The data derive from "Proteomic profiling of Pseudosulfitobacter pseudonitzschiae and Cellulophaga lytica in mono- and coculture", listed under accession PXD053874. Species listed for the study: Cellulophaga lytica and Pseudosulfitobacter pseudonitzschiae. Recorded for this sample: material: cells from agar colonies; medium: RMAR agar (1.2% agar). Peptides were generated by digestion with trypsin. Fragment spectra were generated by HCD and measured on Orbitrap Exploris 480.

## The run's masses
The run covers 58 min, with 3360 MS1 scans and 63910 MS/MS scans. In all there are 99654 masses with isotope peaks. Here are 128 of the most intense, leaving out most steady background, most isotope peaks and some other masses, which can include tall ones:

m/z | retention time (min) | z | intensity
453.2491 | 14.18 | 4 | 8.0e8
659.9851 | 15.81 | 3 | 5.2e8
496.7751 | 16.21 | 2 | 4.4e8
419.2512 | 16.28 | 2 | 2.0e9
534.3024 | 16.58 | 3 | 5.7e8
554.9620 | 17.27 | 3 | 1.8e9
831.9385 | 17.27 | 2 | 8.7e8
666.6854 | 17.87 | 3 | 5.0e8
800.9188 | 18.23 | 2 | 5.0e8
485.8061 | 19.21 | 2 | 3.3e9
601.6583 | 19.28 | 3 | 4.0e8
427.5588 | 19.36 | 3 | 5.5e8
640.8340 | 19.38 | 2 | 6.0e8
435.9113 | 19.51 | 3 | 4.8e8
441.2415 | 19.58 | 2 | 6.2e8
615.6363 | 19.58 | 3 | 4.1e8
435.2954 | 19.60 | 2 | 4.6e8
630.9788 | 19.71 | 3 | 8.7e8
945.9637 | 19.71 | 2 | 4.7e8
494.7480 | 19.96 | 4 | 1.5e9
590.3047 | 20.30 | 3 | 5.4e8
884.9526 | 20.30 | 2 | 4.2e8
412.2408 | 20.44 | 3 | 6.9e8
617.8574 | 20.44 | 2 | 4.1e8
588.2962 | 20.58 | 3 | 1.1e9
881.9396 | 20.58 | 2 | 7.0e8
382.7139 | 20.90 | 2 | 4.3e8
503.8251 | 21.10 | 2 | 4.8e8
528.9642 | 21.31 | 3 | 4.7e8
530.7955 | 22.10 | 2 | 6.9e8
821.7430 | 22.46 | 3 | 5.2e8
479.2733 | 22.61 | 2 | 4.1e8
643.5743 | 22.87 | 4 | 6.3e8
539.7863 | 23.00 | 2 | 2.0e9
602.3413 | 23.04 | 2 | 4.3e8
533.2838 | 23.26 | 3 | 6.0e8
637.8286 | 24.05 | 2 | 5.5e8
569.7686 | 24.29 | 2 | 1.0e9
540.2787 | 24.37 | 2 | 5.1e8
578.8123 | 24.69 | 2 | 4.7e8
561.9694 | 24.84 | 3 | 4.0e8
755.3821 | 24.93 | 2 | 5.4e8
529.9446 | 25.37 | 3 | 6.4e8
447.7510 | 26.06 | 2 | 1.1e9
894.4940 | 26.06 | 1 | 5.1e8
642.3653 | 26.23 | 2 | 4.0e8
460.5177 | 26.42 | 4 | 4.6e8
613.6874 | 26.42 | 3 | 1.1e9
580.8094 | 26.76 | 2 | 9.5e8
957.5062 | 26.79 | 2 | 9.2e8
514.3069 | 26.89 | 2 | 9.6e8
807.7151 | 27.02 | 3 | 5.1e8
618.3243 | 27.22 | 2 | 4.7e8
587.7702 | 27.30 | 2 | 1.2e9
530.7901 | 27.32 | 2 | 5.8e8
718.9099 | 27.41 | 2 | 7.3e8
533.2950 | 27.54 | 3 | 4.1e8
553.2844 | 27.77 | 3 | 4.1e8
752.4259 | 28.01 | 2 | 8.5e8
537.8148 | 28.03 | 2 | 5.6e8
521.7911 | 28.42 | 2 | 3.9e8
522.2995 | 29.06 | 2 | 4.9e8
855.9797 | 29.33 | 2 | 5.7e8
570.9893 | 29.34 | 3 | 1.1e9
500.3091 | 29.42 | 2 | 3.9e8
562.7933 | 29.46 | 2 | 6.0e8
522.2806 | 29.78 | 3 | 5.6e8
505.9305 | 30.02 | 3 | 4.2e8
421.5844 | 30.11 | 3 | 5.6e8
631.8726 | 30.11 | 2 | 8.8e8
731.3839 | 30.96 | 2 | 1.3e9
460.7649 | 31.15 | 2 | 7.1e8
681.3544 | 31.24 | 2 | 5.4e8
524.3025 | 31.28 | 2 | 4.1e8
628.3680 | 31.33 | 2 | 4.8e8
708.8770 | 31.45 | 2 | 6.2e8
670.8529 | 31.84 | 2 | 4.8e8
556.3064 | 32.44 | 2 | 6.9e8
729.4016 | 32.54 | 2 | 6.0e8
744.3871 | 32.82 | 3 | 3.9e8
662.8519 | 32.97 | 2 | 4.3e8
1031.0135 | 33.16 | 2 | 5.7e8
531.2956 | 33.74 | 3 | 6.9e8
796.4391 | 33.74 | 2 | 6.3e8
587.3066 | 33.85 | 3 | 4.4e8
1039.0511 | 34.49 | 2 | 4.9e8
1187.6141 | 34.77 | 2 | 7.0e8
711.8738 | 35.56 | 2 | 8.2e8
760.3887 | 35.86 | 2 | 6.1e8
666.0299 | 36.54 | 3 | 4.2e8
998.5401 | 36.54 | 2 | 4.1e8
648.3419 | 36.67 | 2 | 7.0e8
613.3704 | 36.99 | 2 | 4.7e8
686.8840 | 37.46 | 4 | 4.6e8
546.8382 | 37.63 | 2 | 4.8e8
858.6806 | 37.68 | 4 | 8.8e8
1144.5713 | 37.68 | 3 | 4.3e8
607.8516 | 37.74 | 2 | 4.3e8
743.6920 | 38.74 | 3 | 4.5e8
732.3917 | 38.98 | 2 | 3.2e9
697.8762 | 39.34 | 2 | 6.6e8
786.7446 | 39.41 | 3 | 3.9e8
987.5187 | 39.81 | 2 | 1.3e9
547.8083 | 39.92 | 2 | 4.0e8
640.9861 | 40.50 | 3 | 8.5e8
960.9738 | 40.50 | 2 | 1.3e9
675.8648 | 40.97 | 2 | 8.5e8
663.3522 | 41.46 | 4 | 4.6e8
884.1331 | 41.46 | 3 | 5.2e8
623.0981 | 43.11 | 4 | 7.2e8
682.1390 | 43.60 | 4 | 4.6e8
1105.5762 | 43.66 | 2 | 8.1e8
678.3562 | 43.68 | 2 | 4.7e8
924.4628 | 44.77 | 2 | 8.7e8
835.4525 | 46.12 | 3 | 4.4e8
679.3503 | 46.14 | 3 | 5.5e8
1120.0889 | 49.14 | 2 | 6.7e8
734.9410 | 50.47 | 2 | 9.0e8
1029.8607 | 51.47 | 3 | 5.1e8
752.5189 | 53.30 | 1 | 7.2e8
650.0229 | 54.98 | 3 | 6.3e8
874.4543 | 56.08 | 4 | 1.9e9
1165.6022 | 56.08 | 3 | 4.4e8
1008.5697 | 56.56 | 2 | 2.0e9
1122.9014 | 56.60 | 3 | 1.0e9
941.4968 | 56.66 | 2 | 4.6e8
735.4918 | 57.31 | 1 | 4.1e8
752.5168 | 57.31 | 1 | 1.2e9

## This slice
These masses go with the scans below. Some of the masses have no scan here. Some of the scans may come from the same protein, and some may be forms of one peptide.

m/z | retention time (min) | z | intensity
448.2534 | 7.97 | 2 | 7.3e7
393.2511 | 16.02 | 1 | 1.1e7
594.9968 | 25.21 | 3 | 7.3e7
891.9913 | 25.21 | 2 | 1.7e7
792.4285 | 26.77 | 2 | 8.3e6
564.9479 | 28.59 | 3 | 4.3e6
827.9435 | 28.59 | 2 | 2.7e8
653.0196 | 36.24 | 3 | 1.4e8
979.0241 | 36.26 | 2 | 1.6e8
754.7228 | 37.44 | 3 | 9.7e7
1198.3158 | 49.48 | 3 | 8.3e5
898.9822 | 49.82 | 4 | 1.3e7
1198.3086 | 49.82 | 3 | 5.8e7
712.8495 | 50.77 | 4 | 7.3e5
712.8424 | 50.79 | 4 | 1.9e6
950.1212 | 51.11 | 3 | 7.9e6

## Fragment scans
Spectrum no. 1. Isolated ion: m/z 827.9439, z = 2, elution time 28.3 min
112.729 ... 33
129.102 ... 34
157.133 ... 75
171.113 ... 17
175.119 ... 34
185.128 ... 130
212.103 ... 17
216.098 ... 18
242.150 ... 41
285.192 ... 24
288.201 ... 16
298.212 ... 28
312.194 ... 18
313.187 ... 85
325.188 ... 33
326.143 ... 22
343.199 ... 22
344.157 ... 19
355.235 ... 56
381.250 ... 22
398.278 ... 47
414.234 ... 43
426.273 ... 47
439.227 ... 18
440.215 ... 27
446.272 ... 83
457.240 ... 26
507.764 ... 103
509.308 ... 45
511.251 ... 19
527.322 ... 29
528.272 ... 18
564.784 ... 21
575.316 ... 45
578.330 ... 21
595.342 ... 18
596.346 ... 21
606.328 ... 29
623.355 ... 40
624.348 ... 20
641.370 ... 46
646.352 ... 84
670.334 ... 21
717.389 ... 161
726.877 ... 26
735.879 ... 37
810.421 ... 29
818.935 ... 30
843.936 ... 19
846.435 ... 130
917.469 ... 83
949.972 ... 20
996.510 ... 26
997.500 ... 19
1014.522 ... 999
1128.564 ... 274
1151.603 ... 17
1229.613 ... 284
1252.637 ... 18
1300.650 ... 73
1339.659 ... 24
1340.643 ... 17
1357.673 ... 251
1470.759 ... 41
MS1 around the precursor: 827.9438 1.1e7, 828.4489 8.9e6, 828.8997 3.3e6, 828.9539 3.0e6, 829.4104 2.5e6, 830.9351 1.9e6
What each peak is: 175.119 y1; 288.201 y2; 446.272 y4; 575.316 y5; 646.352 y6; 717.389 y7; 846.435 y8; 917.469 y9; 1014.522 y10; 507.764 y10^2; 1128.564 y11; 564.784 y11^2; 1229.613 y12; 1300.650 y13; 1357.673 y14; 1470.759 y15; 735.879 y15^2; 185.128 b2; 298.212 b3; 355.235 b4; 426.273 b5; 527.322 b6; 996.510 y10-H2O; 997.500 y10-NH3; 1339.659 y14-H2O; 1340.643 y14-NH3; 670.334 y14-H2O^2; 726.877 y15-H2O^2; 509.308 b6-H2O; 623.355 b7-H2O; 157.133 a2; 398.278 a5; 818.935 p-H2O^2; 171.113 internal IG; 212.103 internal NP; 216.098 internal TN; 242.150 internal IGA; 343.199 internal IGAT; 344.157 internal GATN; 440.215 internal PAEAA
Match: ALIGATNPAEAAEGTIR
Certainty: confident
Other candidates: none in contention
From: Nucleoside diphosphate kinase (ndk, F0RH61)

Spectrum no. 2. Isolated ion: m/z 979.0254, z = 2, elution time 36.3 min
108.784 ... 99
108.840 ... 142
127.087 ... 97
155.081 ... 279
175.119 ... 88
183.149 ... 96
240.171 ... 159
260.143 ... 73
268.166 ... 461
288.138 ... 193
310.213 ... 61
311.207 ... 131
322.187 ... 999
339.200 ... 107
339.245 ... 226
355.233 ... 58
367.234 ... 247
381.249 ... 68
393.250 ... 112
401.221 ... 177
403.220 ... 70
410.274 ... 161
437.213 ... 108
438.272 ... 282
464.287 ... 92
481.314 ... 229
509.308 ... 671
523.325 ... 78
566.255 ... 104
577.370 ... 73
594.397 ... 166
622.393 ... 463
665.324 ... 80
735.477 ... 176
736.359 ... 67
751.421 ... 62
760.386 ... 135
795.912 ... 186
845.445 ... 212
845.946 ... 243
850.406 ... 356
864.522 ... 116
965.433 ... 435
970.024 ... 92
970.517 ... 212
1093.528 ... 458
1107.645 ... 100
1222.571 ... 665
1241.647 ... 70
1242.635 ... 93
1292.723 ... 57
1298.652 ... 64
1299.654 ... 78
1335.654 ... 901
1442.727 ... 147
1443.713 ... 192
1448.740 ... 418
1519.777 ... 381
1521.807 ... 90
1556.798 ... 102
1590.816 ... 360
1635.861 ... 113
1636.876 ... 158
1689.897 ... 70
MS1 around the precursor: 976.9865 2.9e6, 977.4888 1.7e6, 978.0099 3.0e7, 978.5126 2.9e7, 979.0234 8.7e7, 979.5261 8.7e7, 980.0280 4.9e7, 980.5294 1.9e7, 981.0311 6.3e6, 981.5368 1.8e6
What each peak is: 175.119 y1; 322.187 y2; 437.213 y3; 566.255 y4; 665.324 y5; 736.359 y6; 850.406 y7; 965.433 y8; 1093.528 y9; 1222.571 y10; 1335.654 y11; 1448.740 y12; 1519.777 y13; 760.386 y13^2; 1590.816 y14; 795.912 y14^2; 845.445 y15^2; 155.081 b2; 268.166 b3; 367.234 b4; 438.272 b5; 509.308 b6; 622.393 b7; 735.477 b8; 864.522 b9; 1107.645 b11; 1292.723 b13; 1635.861 b16; 127.087 a2; 240.171 a3; 410.274 a5; 481.314 a6; 594.397 a7; 970.024 p-H2O^2; 970.517 p-NH3^2; 310.213 internal PIV; 355.233 internal IVAA; 381.249 internal PIVA; 845.946 y15^2+i; 1636.876 b16+i
Match: GPIVAAILEKDNAVEDFR
Certainty: confident
Other candidates: none in contention
From: Nucleoside diphosphate kinase (ndk, F0RH61)

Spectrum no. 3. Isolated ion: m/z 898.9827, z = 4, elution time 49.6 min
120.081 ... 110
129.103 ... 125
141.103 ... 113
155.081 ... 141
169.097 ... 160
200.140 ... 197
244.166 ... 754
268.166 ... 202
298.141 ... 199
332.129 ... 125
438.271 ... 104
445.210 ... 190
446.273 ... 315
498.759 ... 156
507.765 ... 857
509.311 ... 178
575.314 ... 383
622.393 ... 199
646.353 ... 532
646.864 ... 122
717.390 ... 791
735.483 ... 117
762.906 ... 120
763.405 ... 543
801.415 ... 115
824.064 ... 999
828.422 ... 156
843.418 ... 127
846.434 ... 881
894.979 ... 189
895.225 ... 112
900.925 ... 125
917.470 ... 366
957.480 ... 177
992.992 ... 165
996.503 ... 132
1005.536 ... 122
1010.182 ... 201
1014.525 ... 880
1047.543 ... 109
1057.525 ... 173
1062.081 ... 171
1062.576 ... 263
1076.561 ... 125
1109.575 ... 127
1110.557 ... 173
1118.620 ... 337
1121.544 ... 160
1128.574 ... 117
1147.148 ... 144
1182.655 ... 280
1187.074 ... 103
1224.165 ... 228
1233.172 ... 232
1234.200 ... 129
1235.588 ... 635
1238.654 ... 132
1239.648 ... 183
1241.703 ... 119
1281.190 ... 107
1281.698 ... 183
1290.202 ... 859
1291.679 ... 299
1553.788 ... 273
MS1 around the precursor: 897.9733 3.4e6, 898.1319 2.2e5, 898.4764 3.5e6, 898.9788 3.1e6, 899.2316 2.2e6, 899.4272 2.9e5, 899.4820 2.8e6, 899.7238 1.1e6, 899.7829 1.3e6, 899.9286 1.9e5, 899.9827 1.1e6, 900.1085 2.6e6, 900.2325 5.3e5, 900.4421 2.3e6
Against scan 2, this peptide measures about 1635.87 Da heavier. The peaks in common include scan 2's b2, b3, b5, b6, b7 and b8.
What each peak is: 446.273 y4; 575.314 y5; 646.353 y6; 717.390 y7; 846.434 y8; 917.470 y9; 1014.525 y10; 507.765 y10^2; 1128.574 y11; 155.081 b2; 268.166 b3; 438.271 b5; 509.311 b6; 622.393 b7; 735.483 b8; 646.864 b13^2; 1005.536 b19^2; 1062.081 b20^2; 1118.620 b21^2; 1147.148 b22^2; 1182.655 b23^2; 1233.172 b24^2; 1290.202 b25^2; 828.422 y8-H2O; 996.503 y10-H2O; 498.759 y10-H2O^2; 1110.557 y11-H2O; 1224.165 b24-H2O^2; 1281.190 b25-H2O^2; 1281.698 b25-NH3^2; 141.103 internal PA-CO; 169.097 internal PA; 298.141 internal PAE; 120.081 imm(F); 1062.576 b20^2+i
Match: GPIVAAILEKDNAVEDFRALIGATNPAEAAEGTIR
Certainty: confident
Other candidates: none in contention
From: Nucleoside diphosphate kinase (ndk, F0RH61)

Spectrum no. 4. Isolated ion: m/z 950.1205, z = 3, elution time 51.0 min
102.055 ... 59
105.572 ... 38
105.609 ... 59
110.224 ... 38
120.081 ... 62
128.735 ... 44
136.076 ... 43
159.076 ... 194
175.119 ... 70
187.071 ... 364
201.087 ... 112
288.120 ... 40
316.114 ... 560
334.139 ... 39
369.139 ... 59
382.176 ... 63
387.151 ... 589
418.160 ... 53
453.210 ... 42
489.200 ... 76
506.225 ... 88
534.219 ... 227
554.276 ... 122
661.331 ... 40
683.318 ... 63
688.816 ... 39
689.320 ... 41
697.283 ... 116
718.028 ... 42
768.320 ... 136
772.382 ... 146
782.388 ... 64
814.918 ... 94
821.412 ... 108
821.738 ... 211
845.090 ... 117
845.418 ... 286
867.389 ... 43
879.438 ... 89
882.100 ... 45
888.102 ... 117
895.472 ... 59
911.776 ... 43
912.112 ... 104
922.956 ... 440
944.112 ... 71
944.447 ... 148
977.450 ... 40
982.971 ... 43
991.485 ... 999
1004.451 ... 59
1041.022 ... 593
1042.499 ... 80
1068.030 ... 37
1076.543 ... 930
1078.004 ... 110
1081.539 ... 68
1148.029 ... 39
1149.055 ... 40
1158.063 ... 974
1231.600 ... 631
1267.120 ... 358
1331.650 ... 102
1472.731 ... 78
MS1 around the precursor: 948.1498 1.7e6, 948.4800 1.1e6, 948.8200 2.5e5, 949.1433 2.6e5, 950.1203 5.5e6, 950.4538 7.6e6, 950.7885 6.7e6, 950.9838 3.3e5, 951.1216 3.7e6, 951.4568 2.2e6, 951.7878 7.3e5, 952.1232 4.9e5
What each peak is: 175.119 y1; 554.276 y4; 683.318 y5; 782.388 y6; 895.472 y7; 1081.539 y9; 1472.731 y12; 814.918 y13^2; 879.438 y14^2; 922.956 y15^2; 991.485 y16^2; 1041.022 y17^2; 1076.543 y18^2; 1158.063 y19^2; 1231.600 y20^2; 1267.120 y21^2; 1331.650 y22^2; 888.102 y22^3; 911.776 y23^3; 187.071 b2; 316.114 b3; 387.151 b4; 534.219 b5; 697.283 b6; 768.320 b7; 867.389 b8; 1004.451 b9; 688.816 b12^2; 977.450 b17^2; 982.971 y16-NH3^2; 1068.030 y18-NH3^2; 1149.055 y19-H2O^2; 369.139 b4-H2O; 159.076 a2; 288.120 a3; 506.225 a5; 944.112 p-H2O^3; 944.447 p-NH3^3; 201.087 internal AE; 334.139 internal FGE; 382.176 internal AFY; 453.210 internal VHSE; 102.055 imm(E); 120.081 imm(F); 136.076 imm(Y); 689.320 b12^2+i; 912.112 y23^3+i
Match: DAEAFYAVHSERPFFGELVEFMTR
Certainty: confident
Other candidates: none in contention
From: Nucleoside diphosphate kinase (ndk, F0RH61)

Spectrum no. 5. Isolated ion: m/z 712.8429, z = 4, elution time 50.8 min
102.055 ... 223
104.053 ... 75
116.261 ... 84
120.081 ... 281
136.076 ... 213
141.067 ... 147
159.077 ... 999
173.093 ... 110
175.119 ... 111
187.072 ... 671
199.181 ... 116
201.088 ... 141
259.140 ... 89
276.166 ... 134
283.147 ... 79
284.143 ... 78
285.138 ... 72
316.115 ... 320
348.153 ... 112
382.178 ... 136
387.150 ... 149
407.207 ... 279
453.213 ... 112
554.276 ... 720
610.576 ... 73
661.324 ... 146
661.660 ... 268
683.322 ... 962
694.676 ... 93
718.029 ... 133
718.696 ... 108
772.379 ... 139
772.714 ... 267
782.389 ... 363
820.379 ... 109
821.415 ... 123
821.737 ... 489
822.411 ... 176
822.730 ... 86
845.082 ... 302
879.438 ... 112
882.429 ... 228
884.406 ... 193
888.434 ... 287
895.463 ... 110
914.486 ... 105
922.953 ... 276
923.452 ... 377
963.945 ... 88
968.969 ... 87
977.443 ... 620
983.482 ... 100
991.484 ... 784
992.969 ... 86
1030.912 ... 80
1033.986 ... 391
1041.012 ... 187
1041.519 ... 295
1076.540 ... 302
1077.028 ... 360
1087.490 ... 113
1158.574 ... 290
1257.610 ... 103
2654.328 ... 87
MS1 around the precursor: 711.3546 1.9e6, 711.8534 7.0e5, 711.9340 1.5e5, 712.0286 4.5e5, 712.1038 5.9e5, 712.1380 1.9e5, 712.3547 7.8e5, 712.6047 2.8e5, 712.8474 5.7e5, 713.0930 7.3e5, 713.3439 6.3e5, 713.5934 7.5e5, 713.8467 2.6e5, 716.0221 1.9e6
Same neutral mass as scan 4, at another charge and at about the same time. Shared peaks include that scan's y5, y6, y7, y14^2, y15^2, y16^2, y17^2 and y18^2.
What each peak is: 175.119 y1; 276.166 y2; 407.207 y3; 554.276 y4; 683.322 y5; 782.389 y6; 895.463 y7; 879.438 y14^2; 922.953 y15^2; 991.484 y16^2; 661.324 y16^3; 1041.012 y17^2; 1076.540 y18^2; 718.029 y18^3; 772.379 y19^3; 821.415 y20^3; 845.082 y21^3; 187.072 b2; 316.115 b3; 387.150 b4; 884.406 b15^2; 977.443 b17^2; 1033.986 b18^2; 259.140 y2-NH3; 159.077 a2; 173.093 internal AE-CO; 201.088 internal AE; 348.153 internal EAF; 382.178 internal AFY; 453.213 internal AFYA; 102.055 imm(E); 104.053 imm(M); 120.081 imm(F); 136.076 imm(Y); 661.660 y16^3+i; 772.714 y19^3+i; 923.452 y15^2+i; 1041.519 y17^2+i
Match: DAEAFYAVHSERPFFGELVEFMTR
Certainty: confident
Other candidates: none in contention
From: Nucleoside diphosphate kinase (ndk, F0RH61)

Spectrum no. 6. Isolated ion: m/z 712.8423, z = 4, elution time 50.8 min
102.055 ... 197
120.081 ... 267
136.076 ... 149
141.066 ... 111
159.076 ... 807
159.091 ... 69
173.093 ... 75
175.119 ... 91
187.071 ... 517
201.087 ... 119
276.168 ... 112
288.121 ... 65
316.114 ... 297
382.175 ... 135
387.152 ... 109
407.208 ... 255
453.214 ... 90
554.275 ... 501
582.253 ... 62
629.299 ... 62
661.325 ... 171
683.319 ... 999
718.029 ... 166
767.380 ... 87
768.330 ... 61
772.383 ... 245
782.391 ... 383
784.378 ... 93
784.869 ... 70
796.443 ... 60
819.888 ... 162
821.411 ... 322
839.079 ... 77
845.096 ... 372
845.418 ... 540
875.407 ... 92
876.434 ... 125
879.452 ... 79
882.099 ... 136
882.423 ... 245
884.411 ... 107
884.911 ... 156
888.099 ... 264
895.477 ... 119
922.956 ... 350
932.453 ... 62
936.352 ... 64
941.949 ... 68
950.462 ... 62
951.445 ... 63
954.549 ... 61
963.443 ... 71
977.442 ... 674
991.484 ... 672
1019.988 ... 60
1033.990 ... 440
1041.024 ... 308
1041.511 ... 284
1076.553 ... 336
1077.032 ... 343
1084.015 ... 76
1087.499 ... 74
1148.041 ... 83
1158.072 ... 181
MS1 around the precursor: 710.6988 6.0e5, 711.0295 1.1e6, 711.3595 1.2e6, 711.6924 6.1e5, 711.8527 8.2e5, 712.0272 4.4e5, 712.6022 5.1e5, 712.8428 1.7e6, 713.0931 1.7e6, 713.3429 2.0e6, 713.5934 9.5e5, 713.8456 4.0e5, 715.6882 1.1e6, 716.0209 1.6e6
The same neutral mass as scan 4, in a different charge state and at about the same time. Shared peaks include scan 4's y7, y14^2, y15^2, y16^2, y17^2, y18^2, y19^2 and y22^3.
What each peak is: 175.119 y1; 276.168 y2; 407.208 y3; 554.275 y4; 683.319 y5; 782.391 y6; 895.477 y7; 879.452 y14^2; 922.956 y15^2; 991.484 y16^2; 661.325 y16^3; 1041.024 y17^2; 1076.553 y18^2; 718.029 y18^3; 1158.072 y19^2; 772.383 y19^3; 821.411 y20^3; 845.096 y21^3; 888.099 y22^3; 187.071 b2; 316.114 b3; 387.152 b4; 768.330 b7; 884.411 b15^2; 977.442 b17^2; 1033.990 b18^2; 1148.041 b20^2; 875.407 b15-H2O^2; 159.076 a2; 288.121 a3; 173.093 internal AE-CO; 201.087 internal AE; 382.175 internal AFY; 453.214 internal AFYA; 102.055 imm(E); 120.081 imm(F); 136.076 imm(Y); 884.911 b15^2+i
Match: DAEAFYAVHSERPFFGELVEFMTR
Certainty: confident
Other candidates: none in contention
From: Nucleoside diphosphate kinase (ndk, F0RH61)

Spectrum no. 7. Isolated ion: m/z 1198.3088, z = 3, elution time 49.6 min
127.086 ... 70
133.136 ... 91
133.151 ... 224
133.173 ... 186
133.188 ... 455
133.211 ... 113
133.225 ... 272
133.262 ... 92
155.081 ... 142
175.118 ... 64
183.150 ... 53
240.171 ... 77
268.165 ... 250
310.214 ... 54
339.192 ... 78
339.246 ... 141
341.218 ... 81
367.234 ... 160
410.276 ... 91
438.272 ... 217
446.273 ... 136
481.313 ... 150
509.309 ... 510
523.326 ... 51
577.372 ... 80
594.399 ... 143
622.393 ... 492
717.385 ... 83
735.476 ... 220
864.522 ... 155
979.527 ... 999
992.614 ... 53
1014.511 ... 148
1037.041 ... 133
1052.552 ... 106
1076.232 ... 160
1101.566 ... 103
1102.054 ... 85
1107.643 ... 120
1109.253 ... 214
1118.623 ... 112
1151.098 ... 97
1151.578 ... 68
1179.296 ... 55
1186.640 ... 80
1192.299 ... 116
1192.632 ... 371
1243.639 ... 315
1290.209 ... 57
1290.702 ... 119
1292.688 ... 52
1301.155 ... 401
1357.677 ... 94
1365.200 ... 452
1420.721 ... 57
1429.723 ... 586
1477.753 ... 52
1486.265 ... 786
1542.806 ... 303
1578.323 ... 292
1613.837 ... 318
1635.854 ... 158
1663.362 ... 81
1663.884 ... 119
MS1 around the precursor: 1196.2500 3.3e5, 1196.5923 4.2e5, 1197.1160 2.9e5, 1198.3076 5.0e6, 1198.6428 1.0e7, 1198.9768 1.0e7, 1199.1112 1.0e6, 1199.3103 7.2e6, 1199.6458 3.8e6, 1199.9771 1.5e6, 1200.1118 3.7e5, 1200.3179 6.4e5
The same neutral mass as scan 3, at another charge and at about the same time. Shared peaks include scan 3's b6, b7, b8, b21^2, b25^2, y4, y7 and y10.
What each peak is: 175.118 y1; 446.273 y4; 717.385 y7; 1014.511 y10; 1357.677 y14; 979.527 y19^2; 1037.041 y20^2; 1101.566 y21^2; 1151.098 y22^2; 1243.639 y24^2; 1301.155 y25^2; 1365.200 y26^2; 1429.723 y27^2; 1486.265 y28^2; 1542.806 y29^2; 1578.323 y30^2; 1613.837 y31^2; 1663.362 y32^2; 1109.253 y32^3; 1179.296 y34^3; 155.081 b2; 268.165 b3; 367.234 b4; 438.272 b5; 509.309 b6; 622.393 b7; 735.476 b8; 864.522 b9; 992.614 b10; 1107.643 b11; 1635.854 b16; 1118.623 b21^2; 1290.209 b25^2; 1420.721 y27-H2O^2; 1477.753 y28-NH3^2; 127.086 a2; 240.171 a3; 410.276 a5; 481.313 a6; 594.399 a7; 1192.299 p-H2O^3; 1192.632 p-NH3^3; 310.214 internal PIV; 1290.702 b25^2+i
Match: GPIVAAILEKDNAVEDFRALIGATNPAEAAEGTIR
Certainty: confident
Other candidates: none in contention
From: Nucleoside diphosphate kinase (ndk, F0RH61)

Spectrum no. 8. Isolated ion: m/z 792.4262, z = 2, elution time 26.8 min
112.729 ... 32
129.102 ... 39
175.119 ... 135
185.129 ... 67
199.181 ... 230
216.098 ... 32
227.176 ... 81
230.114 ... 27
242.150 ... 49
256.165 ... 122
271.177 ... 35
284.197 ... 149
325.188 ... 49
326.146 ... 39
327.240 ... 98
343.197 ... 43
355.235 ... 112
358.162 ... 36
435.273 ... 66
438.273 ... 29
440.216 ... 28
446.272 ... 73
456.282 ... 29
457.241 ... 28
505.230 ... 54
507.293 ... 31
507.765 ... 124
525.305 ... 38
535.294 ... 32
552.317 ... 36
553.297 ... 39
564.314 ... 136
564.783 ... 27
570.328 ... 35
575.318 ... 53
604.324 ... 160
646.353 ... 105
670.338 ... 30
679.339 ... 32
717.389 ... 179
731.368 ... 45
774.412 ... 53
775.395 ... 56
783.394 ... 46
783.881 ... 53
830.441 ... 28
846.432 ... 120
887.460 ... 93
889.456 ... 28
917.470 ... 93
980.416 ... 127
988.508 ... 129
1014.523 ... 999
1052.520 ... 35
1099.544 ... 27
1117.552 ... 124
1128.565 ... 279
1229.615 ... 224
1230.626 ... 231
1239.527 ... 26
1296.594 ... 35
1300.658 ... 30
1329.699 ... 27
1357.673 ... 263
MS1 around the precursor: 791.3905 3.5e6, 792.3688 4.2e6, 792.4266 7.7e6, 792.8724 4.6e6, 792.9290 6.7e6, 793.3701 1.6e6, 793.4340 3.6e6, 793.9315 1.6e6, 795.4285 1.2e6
Against scan 1, this peptide measures about 71.04 Da lighter. Shared peaks include that scan's y9, y10, y10^2, y11, y11^2, y12, y13 and y14. Shifted by that mass: that scan's b3 to 227.176 (b2 here), b4 to 284.197 (b3 here), b5 to 355.235 (b4 here), b6 to 456.282 (b5 here).
What each peak is: 175.119 y1; 446.272 y4; 575.318 y5; 646.353 y6; 717.389 y7; 846.432 y8; 917.470 y9; 1014.523 y10; 507.765 y10^2; 1128.565 y11; 564.783 y11^2; 1229.615 y12; 1300.658 y13; 1357.673 y14; 679.339 y14^2; 227.176 b2; 284.197 b3; 355.235 b4; 456.282 b5; 570.328 b6; 271.177 y2-NH3; 670.338 y14-H2O^2; 438.273 b5-H2O; 552.317 b6-H2O; 553.297 b6-NH3; 199.181 a2; 327.240 a4; 216.098 internal TN; 230.114 internal GAT; 242.150 internal IGA; 343.197 internal IGAT; 440.216 internal PAEAA; 1230.626 y12+i
Match: LIGATNPAEAAEGTIR
Certainty: confident
Other candidates: none in contention
From: Nucleoside diphosphate kinase (ndk, F0RH61)

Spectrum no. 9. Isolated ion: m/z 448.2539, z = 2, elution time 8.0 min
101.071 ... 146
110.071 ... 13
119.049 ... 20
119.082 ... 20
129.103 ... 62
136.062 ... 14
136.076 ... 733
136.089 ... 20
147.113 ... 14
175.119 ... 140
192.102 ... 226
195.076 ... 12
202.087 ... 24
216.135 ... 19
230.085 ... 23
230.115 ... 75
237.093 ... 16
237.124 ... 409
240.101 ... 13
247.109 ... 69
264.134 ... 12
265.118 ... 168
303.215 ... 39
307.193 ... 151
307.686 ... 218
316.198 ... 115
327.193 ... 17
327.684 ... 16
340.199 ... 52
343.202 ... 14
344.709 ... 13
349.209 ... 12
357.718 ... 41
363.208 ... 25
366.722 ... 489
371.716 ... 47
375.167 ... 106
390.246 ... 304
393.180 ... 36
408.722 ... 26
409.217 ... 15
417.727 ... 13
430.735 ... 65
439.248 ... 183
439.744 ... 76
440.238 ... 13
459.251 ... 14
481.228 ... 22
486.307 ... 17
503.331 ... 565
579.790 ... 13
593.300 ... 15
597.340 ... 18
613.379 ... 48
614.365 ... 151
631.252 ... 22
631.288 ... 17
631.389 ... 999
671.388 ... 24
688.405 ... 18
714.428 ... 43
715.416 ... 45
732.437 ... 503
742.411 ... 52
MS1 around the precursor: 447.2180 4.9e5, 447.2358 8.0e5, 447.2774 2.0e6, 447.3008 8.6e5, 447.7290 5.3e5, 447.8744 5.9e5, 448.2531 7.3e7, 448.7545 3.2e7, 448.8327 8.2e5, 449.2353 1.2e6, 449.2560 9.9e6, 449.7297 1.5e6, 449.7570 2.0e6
What each peak is: 175.119 y1; 303.215 y2; 390.246 y3; 503.331 y4; 631.389 y5; 316.198 y5^2; 732.437 y6; 366.722 y6^2; 265.118 b2; 393.180 b3; 486.307 y4-NH3; 613.379 y5-H2O; 614.365 y5-NH3; 307.193 y5-H2O^2; 307.686 y5-NH3^2; 714.428 y6-H2O; 715.416 y6-NH3; 357.718 y6-H2O^2; 247.109 b2-H2O; 375.167 b3-H2O; 237.124 a2; 439.248 p-H2O^2; 439.744 p-NH3^2; 216.135 internal SK; 230.115 internal TQ; 101.071 imm(Q); 136.076 imm(Y)
Match: YTQLSKR
Certainty: confident
Other candidates: none in contention
From: Nucleoside diphosphate kinase (ndk, F0RH61)

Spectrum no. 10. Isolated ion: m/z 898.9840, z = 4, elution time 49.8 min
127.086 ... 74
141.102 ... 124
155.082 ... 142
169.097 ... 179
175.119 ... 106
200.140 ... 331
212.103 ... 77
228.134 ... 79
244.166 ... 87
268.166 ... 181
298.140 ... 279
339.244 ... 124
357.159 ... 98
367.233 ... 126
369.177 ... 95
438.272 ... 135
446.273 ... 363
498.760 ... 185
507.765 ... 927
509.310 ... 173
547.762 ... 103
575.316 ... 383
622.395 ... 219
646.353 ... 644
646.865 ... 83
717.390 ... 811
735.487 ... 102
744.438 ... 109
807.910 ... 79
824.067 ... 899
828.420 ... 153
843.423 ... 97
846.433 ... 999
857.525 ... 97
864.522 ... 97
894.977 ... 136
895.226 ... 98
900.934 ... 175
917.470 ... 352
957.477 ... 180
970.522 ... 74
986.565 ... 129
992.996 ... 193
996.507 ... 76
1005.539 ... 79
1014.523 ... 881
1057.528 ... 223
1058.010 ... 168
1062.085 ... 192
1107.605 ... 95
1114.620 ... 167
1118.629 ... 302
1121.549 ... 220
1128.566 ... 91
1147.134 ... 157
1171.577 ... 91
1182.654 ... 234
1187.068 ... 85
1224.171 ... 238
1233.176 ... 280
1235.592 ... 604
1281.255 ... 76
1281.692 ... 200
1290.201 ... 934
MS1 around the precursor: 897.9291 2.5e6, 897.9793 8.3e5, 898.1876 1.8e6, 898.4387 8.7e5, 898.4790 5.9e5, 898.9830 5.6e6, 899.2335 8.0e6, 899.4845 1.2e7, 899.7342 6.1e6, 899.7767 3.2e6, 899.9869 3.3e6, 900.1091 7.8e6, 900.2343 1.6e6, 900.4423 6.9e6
The same neutral mass as scan 7, at another charge and at about the same time. Recurring here: that scan's b7, b9, b21^2, b25^2, y1, y4, y7 and y10.
What each peak is: 175.119 y1; 446.273 y4; 575.316 y5; 646.353 y6; 717.390 y7; 846.433 y8; 917.470 y9; 1014.523 y10; 507.765 y10^2; 1128.566 y11; 155.082 b2; 268.166 b3; 367.233 b4; 438.272 b5; 509.310 b6; 622.395 b7; 864.522 b9; 646.865 b13^2; 1005.539 b19^2; 1062.085 b20^2; 1118.629 b21^2; 1147.134 b22^2; 1182.654 b23^2; 1233.176 b24^2; 1290.201 b25^2; 828.420 y8-H2O; 996.507 y10-H2O; 498.760 y10-H2O^2; 970.522 y19-H2O^2; 1224.171 b24-H2O^2; 1281.692 b25-NH3^2; 127.086 a2; 141.102 internal PA-CO; 169.097 internal PA; 212.103 internal NP; 298.140 internal PAE; 369.177 internal PAEA
Match: GPIVAAILEKDNAVEDFRALIGATNPAEAAEGTIR
Certainty: confident
Other candidates: none in contention
From: Nucleoside diphosphate kinase (ndk, F0RH61)

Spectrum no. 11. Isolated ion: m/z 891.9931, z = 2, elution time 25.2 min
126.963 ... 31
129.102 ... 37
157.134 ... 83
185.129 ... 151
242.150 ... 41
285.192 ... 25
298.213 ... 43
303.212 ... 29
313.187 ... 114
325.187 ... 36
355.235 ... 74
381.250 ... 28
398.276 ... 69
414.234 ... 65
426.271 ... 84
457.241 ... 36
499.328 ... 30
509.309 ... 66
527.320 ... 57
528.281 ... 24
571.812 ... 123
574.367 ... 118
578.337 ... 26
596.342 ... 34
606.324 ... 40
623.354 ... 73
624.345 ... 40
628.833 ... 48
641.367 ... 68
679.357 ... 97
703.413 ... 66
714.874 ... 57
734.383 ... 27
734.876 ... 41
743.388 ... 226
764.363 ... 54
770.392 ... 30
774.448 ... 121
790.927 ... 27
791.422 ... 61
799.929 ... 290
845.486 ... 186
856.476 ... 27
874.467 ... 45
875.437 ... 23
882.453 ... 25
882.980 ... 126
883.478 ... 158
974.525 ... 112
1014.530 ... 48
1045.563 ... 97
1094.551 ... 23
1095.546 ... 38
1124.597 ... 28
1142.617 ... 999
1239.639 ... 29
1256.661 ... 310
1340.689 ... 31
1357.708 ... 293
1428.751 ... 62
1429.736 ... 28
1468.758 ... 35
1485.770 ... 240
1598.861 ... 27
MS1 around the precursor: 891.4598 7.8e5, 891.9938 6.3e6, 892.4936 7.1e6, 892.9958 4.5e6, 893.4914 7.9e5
Relative to scan 1, the neutral mass is about 128.10 Da heavier. Recurring here: that scan's b2, b3, b4, b5 and b6. Moved by the same mass: scan 1's y1 to 303.212 (y2 here), y4 to 574.367 (y5 here), y5 to 703.413 (y6 here), y6 to 774.448 (y7 here), y7 to 845.486 (y8 here).
What each peak is: 303.212 y2; 574.367 y5; 703.413 y6; 774.448 y7; 845.486 y8; 974.525 y9; 1045.563 y10; 1142.617 y11; 571.812 y11^2; 1256.661 y12; 628.833 y12^2; 1357.708 y13; 679.357 y13^2; 1428.751 y14; 714.874 y14^2; 1485.770 y15; 743.388 y15^2; 1598.861 y16; 799.929 y16^2; 856.476 y17^2; 185.129 b2; 298.213 b3; 355.235 b4; 426.271 b5; 527.320 b6; 641.367 b7; 129.102 y1-H2O; 1124.597 y11-H2O; 1239.639 y12-NH3; 1340.689 y13-NH3; 734.383 y15-H2O^2; 734.876 y15-NH3^2; 790.927 y16-H2O^2; 791.422 y16-NH3^2; 509.309 b6-H2O; 623.354 b7-H2O; 157.134 a2; 398.276 a5; 499.328 a6; 882.980 p-H2O^2; 883.478 p-NH3^2; 242.150 internal IGA
Match: ALIGATNPAEAAEGTIRK
Certainty: confident
Other candidates: none in contention
From: Nucleoside diphosphate kinase (ndk, F0RH61)

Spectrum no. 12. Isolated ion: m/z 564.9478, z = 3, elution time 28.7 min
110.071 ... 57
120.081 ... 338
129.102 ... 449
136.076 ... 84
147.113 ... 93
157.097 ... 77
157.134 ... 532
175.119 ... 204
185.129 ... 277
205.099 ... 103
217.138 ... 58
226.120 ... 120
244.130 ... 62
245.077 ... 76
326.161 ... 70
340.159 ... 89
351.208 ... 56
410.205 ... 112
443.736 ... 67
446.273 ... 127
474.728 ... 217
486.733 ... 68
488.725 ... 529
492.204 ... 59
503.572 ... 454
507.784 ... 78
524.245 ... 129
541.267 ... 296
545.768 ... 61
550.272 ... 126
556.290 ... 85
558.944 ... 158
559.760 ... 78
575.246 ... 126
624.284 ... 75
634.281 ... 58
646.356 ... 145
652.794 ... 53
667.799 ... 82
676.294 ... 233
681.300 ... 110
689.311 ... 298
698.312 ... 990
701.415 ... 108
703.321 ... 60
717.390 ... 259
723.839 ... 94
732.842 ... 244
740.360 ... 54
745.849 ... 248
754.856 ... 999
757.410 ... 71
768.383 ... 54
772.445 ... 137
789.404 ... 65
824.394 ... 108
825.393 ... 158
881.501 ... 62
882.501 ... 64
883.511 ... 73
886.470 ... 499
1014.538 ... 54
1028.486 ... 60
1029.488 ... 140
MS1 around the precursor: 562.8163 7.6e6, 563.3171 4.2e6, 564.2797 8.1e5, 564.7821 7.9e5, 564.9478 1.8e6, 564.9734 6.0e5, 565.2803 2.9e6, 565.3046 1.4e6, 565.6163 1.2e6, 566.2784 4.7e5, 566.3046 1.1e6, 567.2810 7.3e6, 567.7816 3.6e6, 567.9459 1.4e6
What each peak is: 175.119 y1; 446.273 y4; 646.356 y6; 717.390 y7; 634.281 y12^2; 698.312 y14^2; 754.856 y15^2; 503.572 y15^3; 541.267 y16^3; 185.129 b2; 575.246 y11-NH3^2; 689.311 y14-H2O^2; 745.849 y15-H2O^2; 157.134 a2; 558.944 p-H2O^3
Match: ALIGATNPAEAAEGTIR, carrying a calcium ion in place of two protons (+37.947 Da) at an undetermined site
Certainty: tentative
Other candidates: none in contention
From: Nucleoside diphosphate kinase (ndk, F0RH61), if the peptide is right

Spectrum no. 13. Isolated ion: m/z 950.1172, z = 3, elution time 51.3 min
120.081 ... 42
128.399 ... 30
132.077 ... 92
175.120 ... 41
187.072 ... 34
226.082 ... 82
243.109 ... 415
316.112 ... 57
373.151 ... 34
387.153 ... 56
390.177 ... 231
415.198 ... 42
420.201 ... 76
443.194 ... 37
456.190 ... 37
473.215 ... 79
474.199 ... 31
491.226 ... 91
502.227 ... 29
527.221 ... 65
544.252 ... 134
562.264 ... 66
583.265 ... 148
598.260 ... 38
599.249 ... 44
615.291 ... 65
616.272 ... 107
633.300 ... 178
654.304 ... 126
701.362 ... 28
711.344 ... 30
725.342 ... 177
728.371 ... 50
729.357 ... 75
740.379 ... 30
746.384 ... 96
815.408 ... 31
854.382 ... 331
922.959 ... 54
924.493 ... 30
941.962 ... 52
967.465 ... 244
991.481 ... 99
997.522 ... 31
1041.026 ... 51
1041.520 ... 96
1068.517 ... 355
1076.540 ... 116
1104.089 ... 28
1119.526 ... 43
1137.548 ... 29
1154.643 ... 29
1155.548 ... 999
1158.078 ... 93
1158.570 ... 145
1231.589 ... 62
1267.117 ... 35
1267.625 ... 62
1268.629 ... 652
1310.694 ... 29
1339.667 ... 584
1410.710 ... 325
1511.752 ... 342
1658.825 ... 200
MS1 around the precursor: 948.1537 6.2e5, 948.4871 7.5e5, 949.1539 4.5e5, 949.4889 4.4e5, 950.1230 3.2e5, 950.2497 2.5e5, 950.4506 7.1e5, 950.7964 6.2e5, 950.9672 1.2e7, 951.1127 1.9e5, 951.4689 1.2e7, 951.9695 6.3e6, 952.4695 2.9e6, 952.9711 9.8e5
The same precursor as scan 4 and at about the same time. Recurring here: scan 4's y1, y15^2, y16^2, y17^2, y18^2, y19^2, y20^2 and y21^2.
What each peak is: 175.120 y1; 922.959 y15^2; 991.481 y16^2; 1041.026 y17^2; 1076.540 y18^2; 1158.078 y19^2; 1231.589 y20^2; 1267.117 y21^2; 187.072 b2; 316.112 b3; 387.153 b4; 390.177 y3-NH3; 120.081 imm(F); 1041.520 y17^2+i; 1158.570 y19^2+i; 1267.625 y21^2+i
Match: DAEAFYAVHSERPFFGELVEFMTR
Certainty: fairly confident
Other candidates: none in contention
From: Nucleoside diphosphate kinase (ndk, F0RH61)
Apparently also in the isolation window: NQFTAALSTIEAAYNMR, 2+, precursor 950.97. Ions: 243.109 b2; 420.201 y3; 491.226 b4; 562.264 b5; 583.265 y4; 633.300 b6; 654.304 y5; 725.342 y6; 746.384 b7; 854.382 y7; 967.465 y8; 1068.517 y9; 1155.548 y10; 1268.629 y11; 1339.667 y12; 1410.710 y13; 1511.752 y14; 1658.825 y15

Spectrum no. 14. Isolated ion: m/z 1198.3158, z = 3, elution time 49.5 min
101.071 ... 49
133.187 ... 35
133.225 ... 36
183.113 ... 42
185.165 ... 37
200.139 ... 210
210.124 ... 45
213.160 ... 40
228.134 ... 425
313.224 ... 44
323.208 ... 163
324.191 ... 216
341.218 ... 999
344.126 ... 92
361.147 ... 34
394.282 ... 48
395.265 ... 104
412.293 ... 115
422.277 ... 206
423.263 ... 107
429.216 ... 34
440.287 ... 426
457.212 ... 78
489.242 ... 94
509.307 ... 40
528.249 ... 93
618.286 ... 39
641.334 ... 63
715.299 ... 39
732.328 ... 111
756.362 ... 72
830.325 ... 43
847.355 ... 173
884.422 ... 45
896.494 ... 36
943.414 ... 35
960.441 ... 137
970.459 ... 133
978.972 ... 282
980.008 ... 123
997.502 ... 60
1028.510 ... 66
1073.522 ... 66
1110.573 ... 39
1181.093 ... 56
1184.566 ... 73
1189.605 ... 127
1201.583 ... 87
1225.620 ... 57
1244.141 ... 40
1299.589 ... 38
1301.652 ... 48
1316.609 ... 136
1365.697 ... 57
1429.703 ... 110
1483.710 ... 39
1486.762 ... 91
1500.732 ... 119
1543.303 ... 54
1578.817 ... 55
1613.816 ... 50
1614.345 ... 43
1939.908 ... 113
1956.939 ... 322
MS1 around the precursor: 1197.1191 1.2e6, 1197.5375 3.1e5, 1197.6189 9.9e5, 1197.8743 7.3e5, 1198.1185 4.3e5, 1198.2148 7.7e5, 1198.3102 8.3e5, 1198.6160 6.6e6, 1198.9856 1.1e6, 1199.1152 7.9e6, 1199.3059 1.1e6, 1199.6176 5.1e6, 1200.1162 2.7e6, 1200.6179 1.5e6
The same precursor as scan 7 and at about the same time. Recurring here: that scan's b6, y27^2 and y31^2.
What each peak is: 1429.703 y27^2; 1613.816 y31^2; 509.307 b6; 997.502 y10-NH3; 1110.573 y11-H2O; 1028.510 y20-NH3^2
Match: GPIVAAILEKDNAVEDFRALIGATNPAEAAEGTIR
Certainty: tentative
Other candidates: none in contention
From: Nucleoside diphosphate kinase (ndk, F0RH61), if the peptide is right

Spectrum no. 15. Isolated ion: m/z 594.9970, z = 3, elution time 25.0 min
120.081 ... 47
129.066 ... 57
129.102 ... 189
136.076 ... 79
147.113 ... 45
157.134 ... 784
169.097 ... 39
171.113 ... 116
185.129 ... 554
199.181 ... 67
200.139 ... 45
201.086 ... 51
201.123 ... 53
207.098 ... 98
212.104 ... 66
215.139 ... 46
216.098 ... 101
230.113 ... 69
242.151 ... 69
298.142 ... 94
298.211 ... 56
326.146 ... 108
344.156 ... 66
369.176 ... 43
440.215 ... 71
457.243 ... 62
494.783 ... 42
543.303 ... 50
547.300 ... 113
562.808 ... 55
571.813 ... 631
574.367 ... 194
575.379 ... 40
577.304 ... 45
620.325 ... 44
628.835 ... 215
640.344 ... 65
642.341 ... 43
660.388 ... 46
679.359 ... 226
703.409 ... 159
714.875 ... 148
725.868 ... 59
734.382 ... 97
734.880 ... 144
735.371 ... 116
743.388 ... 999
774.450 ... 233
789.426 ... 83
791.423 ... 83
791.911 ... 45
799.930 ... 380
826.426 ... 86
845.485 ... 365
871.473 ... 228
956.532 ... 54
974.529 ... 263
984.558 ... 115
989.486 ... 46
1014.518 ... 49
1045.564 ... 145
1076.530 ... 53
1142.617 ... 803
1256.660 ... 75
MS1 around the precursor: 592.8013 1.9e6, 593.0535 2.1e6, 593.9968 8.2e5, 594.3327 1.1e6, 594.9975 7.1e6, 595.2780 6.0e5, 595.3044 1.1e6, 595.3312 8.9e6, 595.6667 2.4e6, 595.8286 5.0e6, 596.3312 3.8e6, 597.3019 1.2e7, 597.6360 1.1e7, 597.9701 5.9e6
Same neutral mass as scan 11, at another charge and at about the same time. Recurring here: scan 11's y11, y11^2, y12, y12^2, y13^2, y14^2, y15^2 and y16^2.
What each peak is: 147.113 y1; 574.367 y5; 703.409 y6; 774.450 y7; 845.485 y8; 974.529 y9; 1045.564 y10; 1142.617 y11; 571.813 y11^2; 1256.660 y12; 628.835 y12^2; 679.359 y13^2; 714.875 y14^2; 743.388 y15^2; 799.930 y16^2; 185.129 b2; 298.211 b3; 129.102 y1-H2O; 200.139 y3-NH3^2; 562.808 y11-H2O^2; 620.325 y12-NH3^2; 734.382 y15-H2O^2; 734.880 y15-NH3^2; 791.423 y16-NH3^2; 157.134 a2; 129.066 internal GA; 169.097 internal PA; 171.113 internal IG; 201.086 internal AE; 212.104 internal NP; 215.139 internal TI; 216.098 internal TN; 230.113 internal GAT; 242.151 internal IGA; 298.142 internal PAE; 344.156 internal GATN; 369.176 internal PAEA; 440.215 internal PAEAA
Match: ALIGATNPAEAAEGTIRK
Certainty: confident
Other candidates: none in contention
From: Nucleoside diphosphate kinase (ndk, F0RH61)

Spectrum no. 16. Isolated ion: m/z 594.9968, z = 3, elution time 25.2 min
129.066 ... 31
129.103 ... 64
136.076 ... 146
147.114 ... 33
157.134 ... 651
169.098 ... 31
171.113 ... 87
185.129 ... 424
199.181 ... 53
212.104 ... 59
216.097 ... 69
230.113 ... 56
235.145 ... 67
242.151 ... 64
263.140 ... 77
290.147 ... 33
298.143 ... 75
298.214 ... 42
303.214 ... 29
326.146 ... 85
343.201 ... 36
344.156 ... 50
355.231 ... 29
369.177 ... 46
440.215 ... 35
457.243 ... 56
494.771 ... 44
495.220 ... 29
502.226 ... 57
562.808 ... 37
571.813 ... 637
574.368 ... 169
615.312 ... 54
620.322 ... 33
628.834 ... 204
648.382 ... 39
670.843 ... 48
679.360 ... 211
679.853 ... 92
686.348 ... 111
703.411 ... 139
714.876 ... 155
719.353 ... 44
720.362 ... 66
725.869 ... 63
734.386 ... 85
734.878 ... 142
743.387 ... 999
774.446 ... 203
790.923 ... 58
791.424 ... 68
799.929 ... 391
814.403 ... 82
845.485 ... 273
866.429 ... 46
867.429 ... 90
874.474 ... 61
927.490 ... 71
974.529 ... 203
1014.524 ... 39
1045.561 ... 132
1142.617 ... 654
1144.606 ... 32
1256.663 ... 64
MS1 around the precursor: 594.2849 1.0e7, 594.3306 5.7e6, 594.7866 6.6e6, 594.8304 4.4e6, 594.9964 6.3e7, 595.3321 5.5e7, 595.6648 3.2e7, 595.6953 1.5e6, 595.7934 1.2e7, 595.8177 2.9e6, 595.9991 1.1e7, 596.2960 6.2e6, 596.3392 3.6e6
Same precursor as scan 15 and at about the same time. The peaks in common include that scan's y11, y11^2, y12, y12^2, y13^2, y14^2, y15^2 and y16^2.
What each peak is: 147.114 y1; 303.214 y2; 574.368 y5; 703.411 y6; 774.446 y7; 845.485 y8; 974.529 y9; 1045.561 y10; 1142.617 y11; 571.813 y11^2; 1256.663 y12; 628.834 y12^2; 679.360 y13^2; 714.876 y14^2; 743.387 y15^2; 799.929 y16^2; 185.129 b2; 298.214 b3; 355.231 b4; 129.103 y1-H2O; 343.201 y6-H2O^2; 562.808 y11-H2O^2; 620.322 y12-NH3^2; 670.843 y13-NH3^2; 734.386 y15-H2O^2; 734.878 y15-NH3^2; 790.923 y16-H2O^2; 157.134 a2; 129.066 internal GA; 169.098 internal PA; 171.113 internal IG; 212.104 internal NP; 216.097 internal TN; 230.113 internal GAT; 242.151 internal IGA; 298.143 internal PAE; 344.156 internal GATN; 369.177 internal PAEA; 440.215 internal PAEAA; 791.424 y16-H2O^2+i
Match: ALIGATNPAEAAEGTIRK
Certainty: confident
Other candidates: none in contention
From: Nucleoside diphosphate kinase (ndk, F0RH61)

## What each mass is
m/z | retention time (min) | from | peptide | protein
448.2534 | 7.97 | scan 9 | YTQLSKR | ndk
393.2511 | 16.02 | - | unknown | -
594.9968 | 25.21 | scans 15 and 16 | ALIGATNPAEAAEGTIRK | ndk
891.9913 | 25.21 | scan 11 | ALIGATNPAEAAEGTIRK | ndk
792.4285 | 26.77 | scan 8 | LIGATNPAEAAEGTIR | ndk
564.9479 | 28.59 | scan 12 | ALIGATNPAEAAEGTIR plus a calcium ion in place of two protons (+37.947 Da), site not determined (only a guess) | ndk, if the peptide is right
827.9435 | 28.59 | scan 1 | ALIGATNPAEAAEGTIR | ndk
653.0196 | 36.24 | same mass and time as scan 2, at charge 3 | GPIVAAILEKDNAVEDFR | ndk
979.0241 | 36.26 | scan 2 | GPIVAAILEKDNAVEDFR | ndk
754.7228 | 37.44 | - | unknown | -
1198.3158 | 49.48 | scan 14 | GPIVAAILEKDNAVEDFRALIGATNPAEAAEGTIR (uncertain) | ndk, if the peptide is right
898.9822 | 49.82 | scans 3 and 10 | GPIVAAILEKDNAVEDFRALIGATNPAEAAEGTIR | ndk
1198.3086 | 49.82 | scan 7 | GPIVAAILEKDNAVEDFRALIGATNPAEAAEGTIR | ndk
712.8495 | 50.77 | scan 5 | DAEAFYAVHSERPFFGELVEFMTR | ndk
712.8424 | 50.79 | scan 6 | DAEAFYAVHSERPFFGELVEFMTR | ndk
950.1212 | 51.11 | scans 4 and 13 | DAEAFYAVHSERPFFGELVEFMTR | ndk

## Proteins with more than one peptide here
- Scans 1, 2, 3, 4, 5, 6, 7, 8, 9, 10, 11, 13, 15 and 16: 7 peptides of Nucleoside diphosphate kinase (ndk, F0RH61). These scans cover residues 39-105 of its 139 residues. Scans 12 and 14 may belong here too.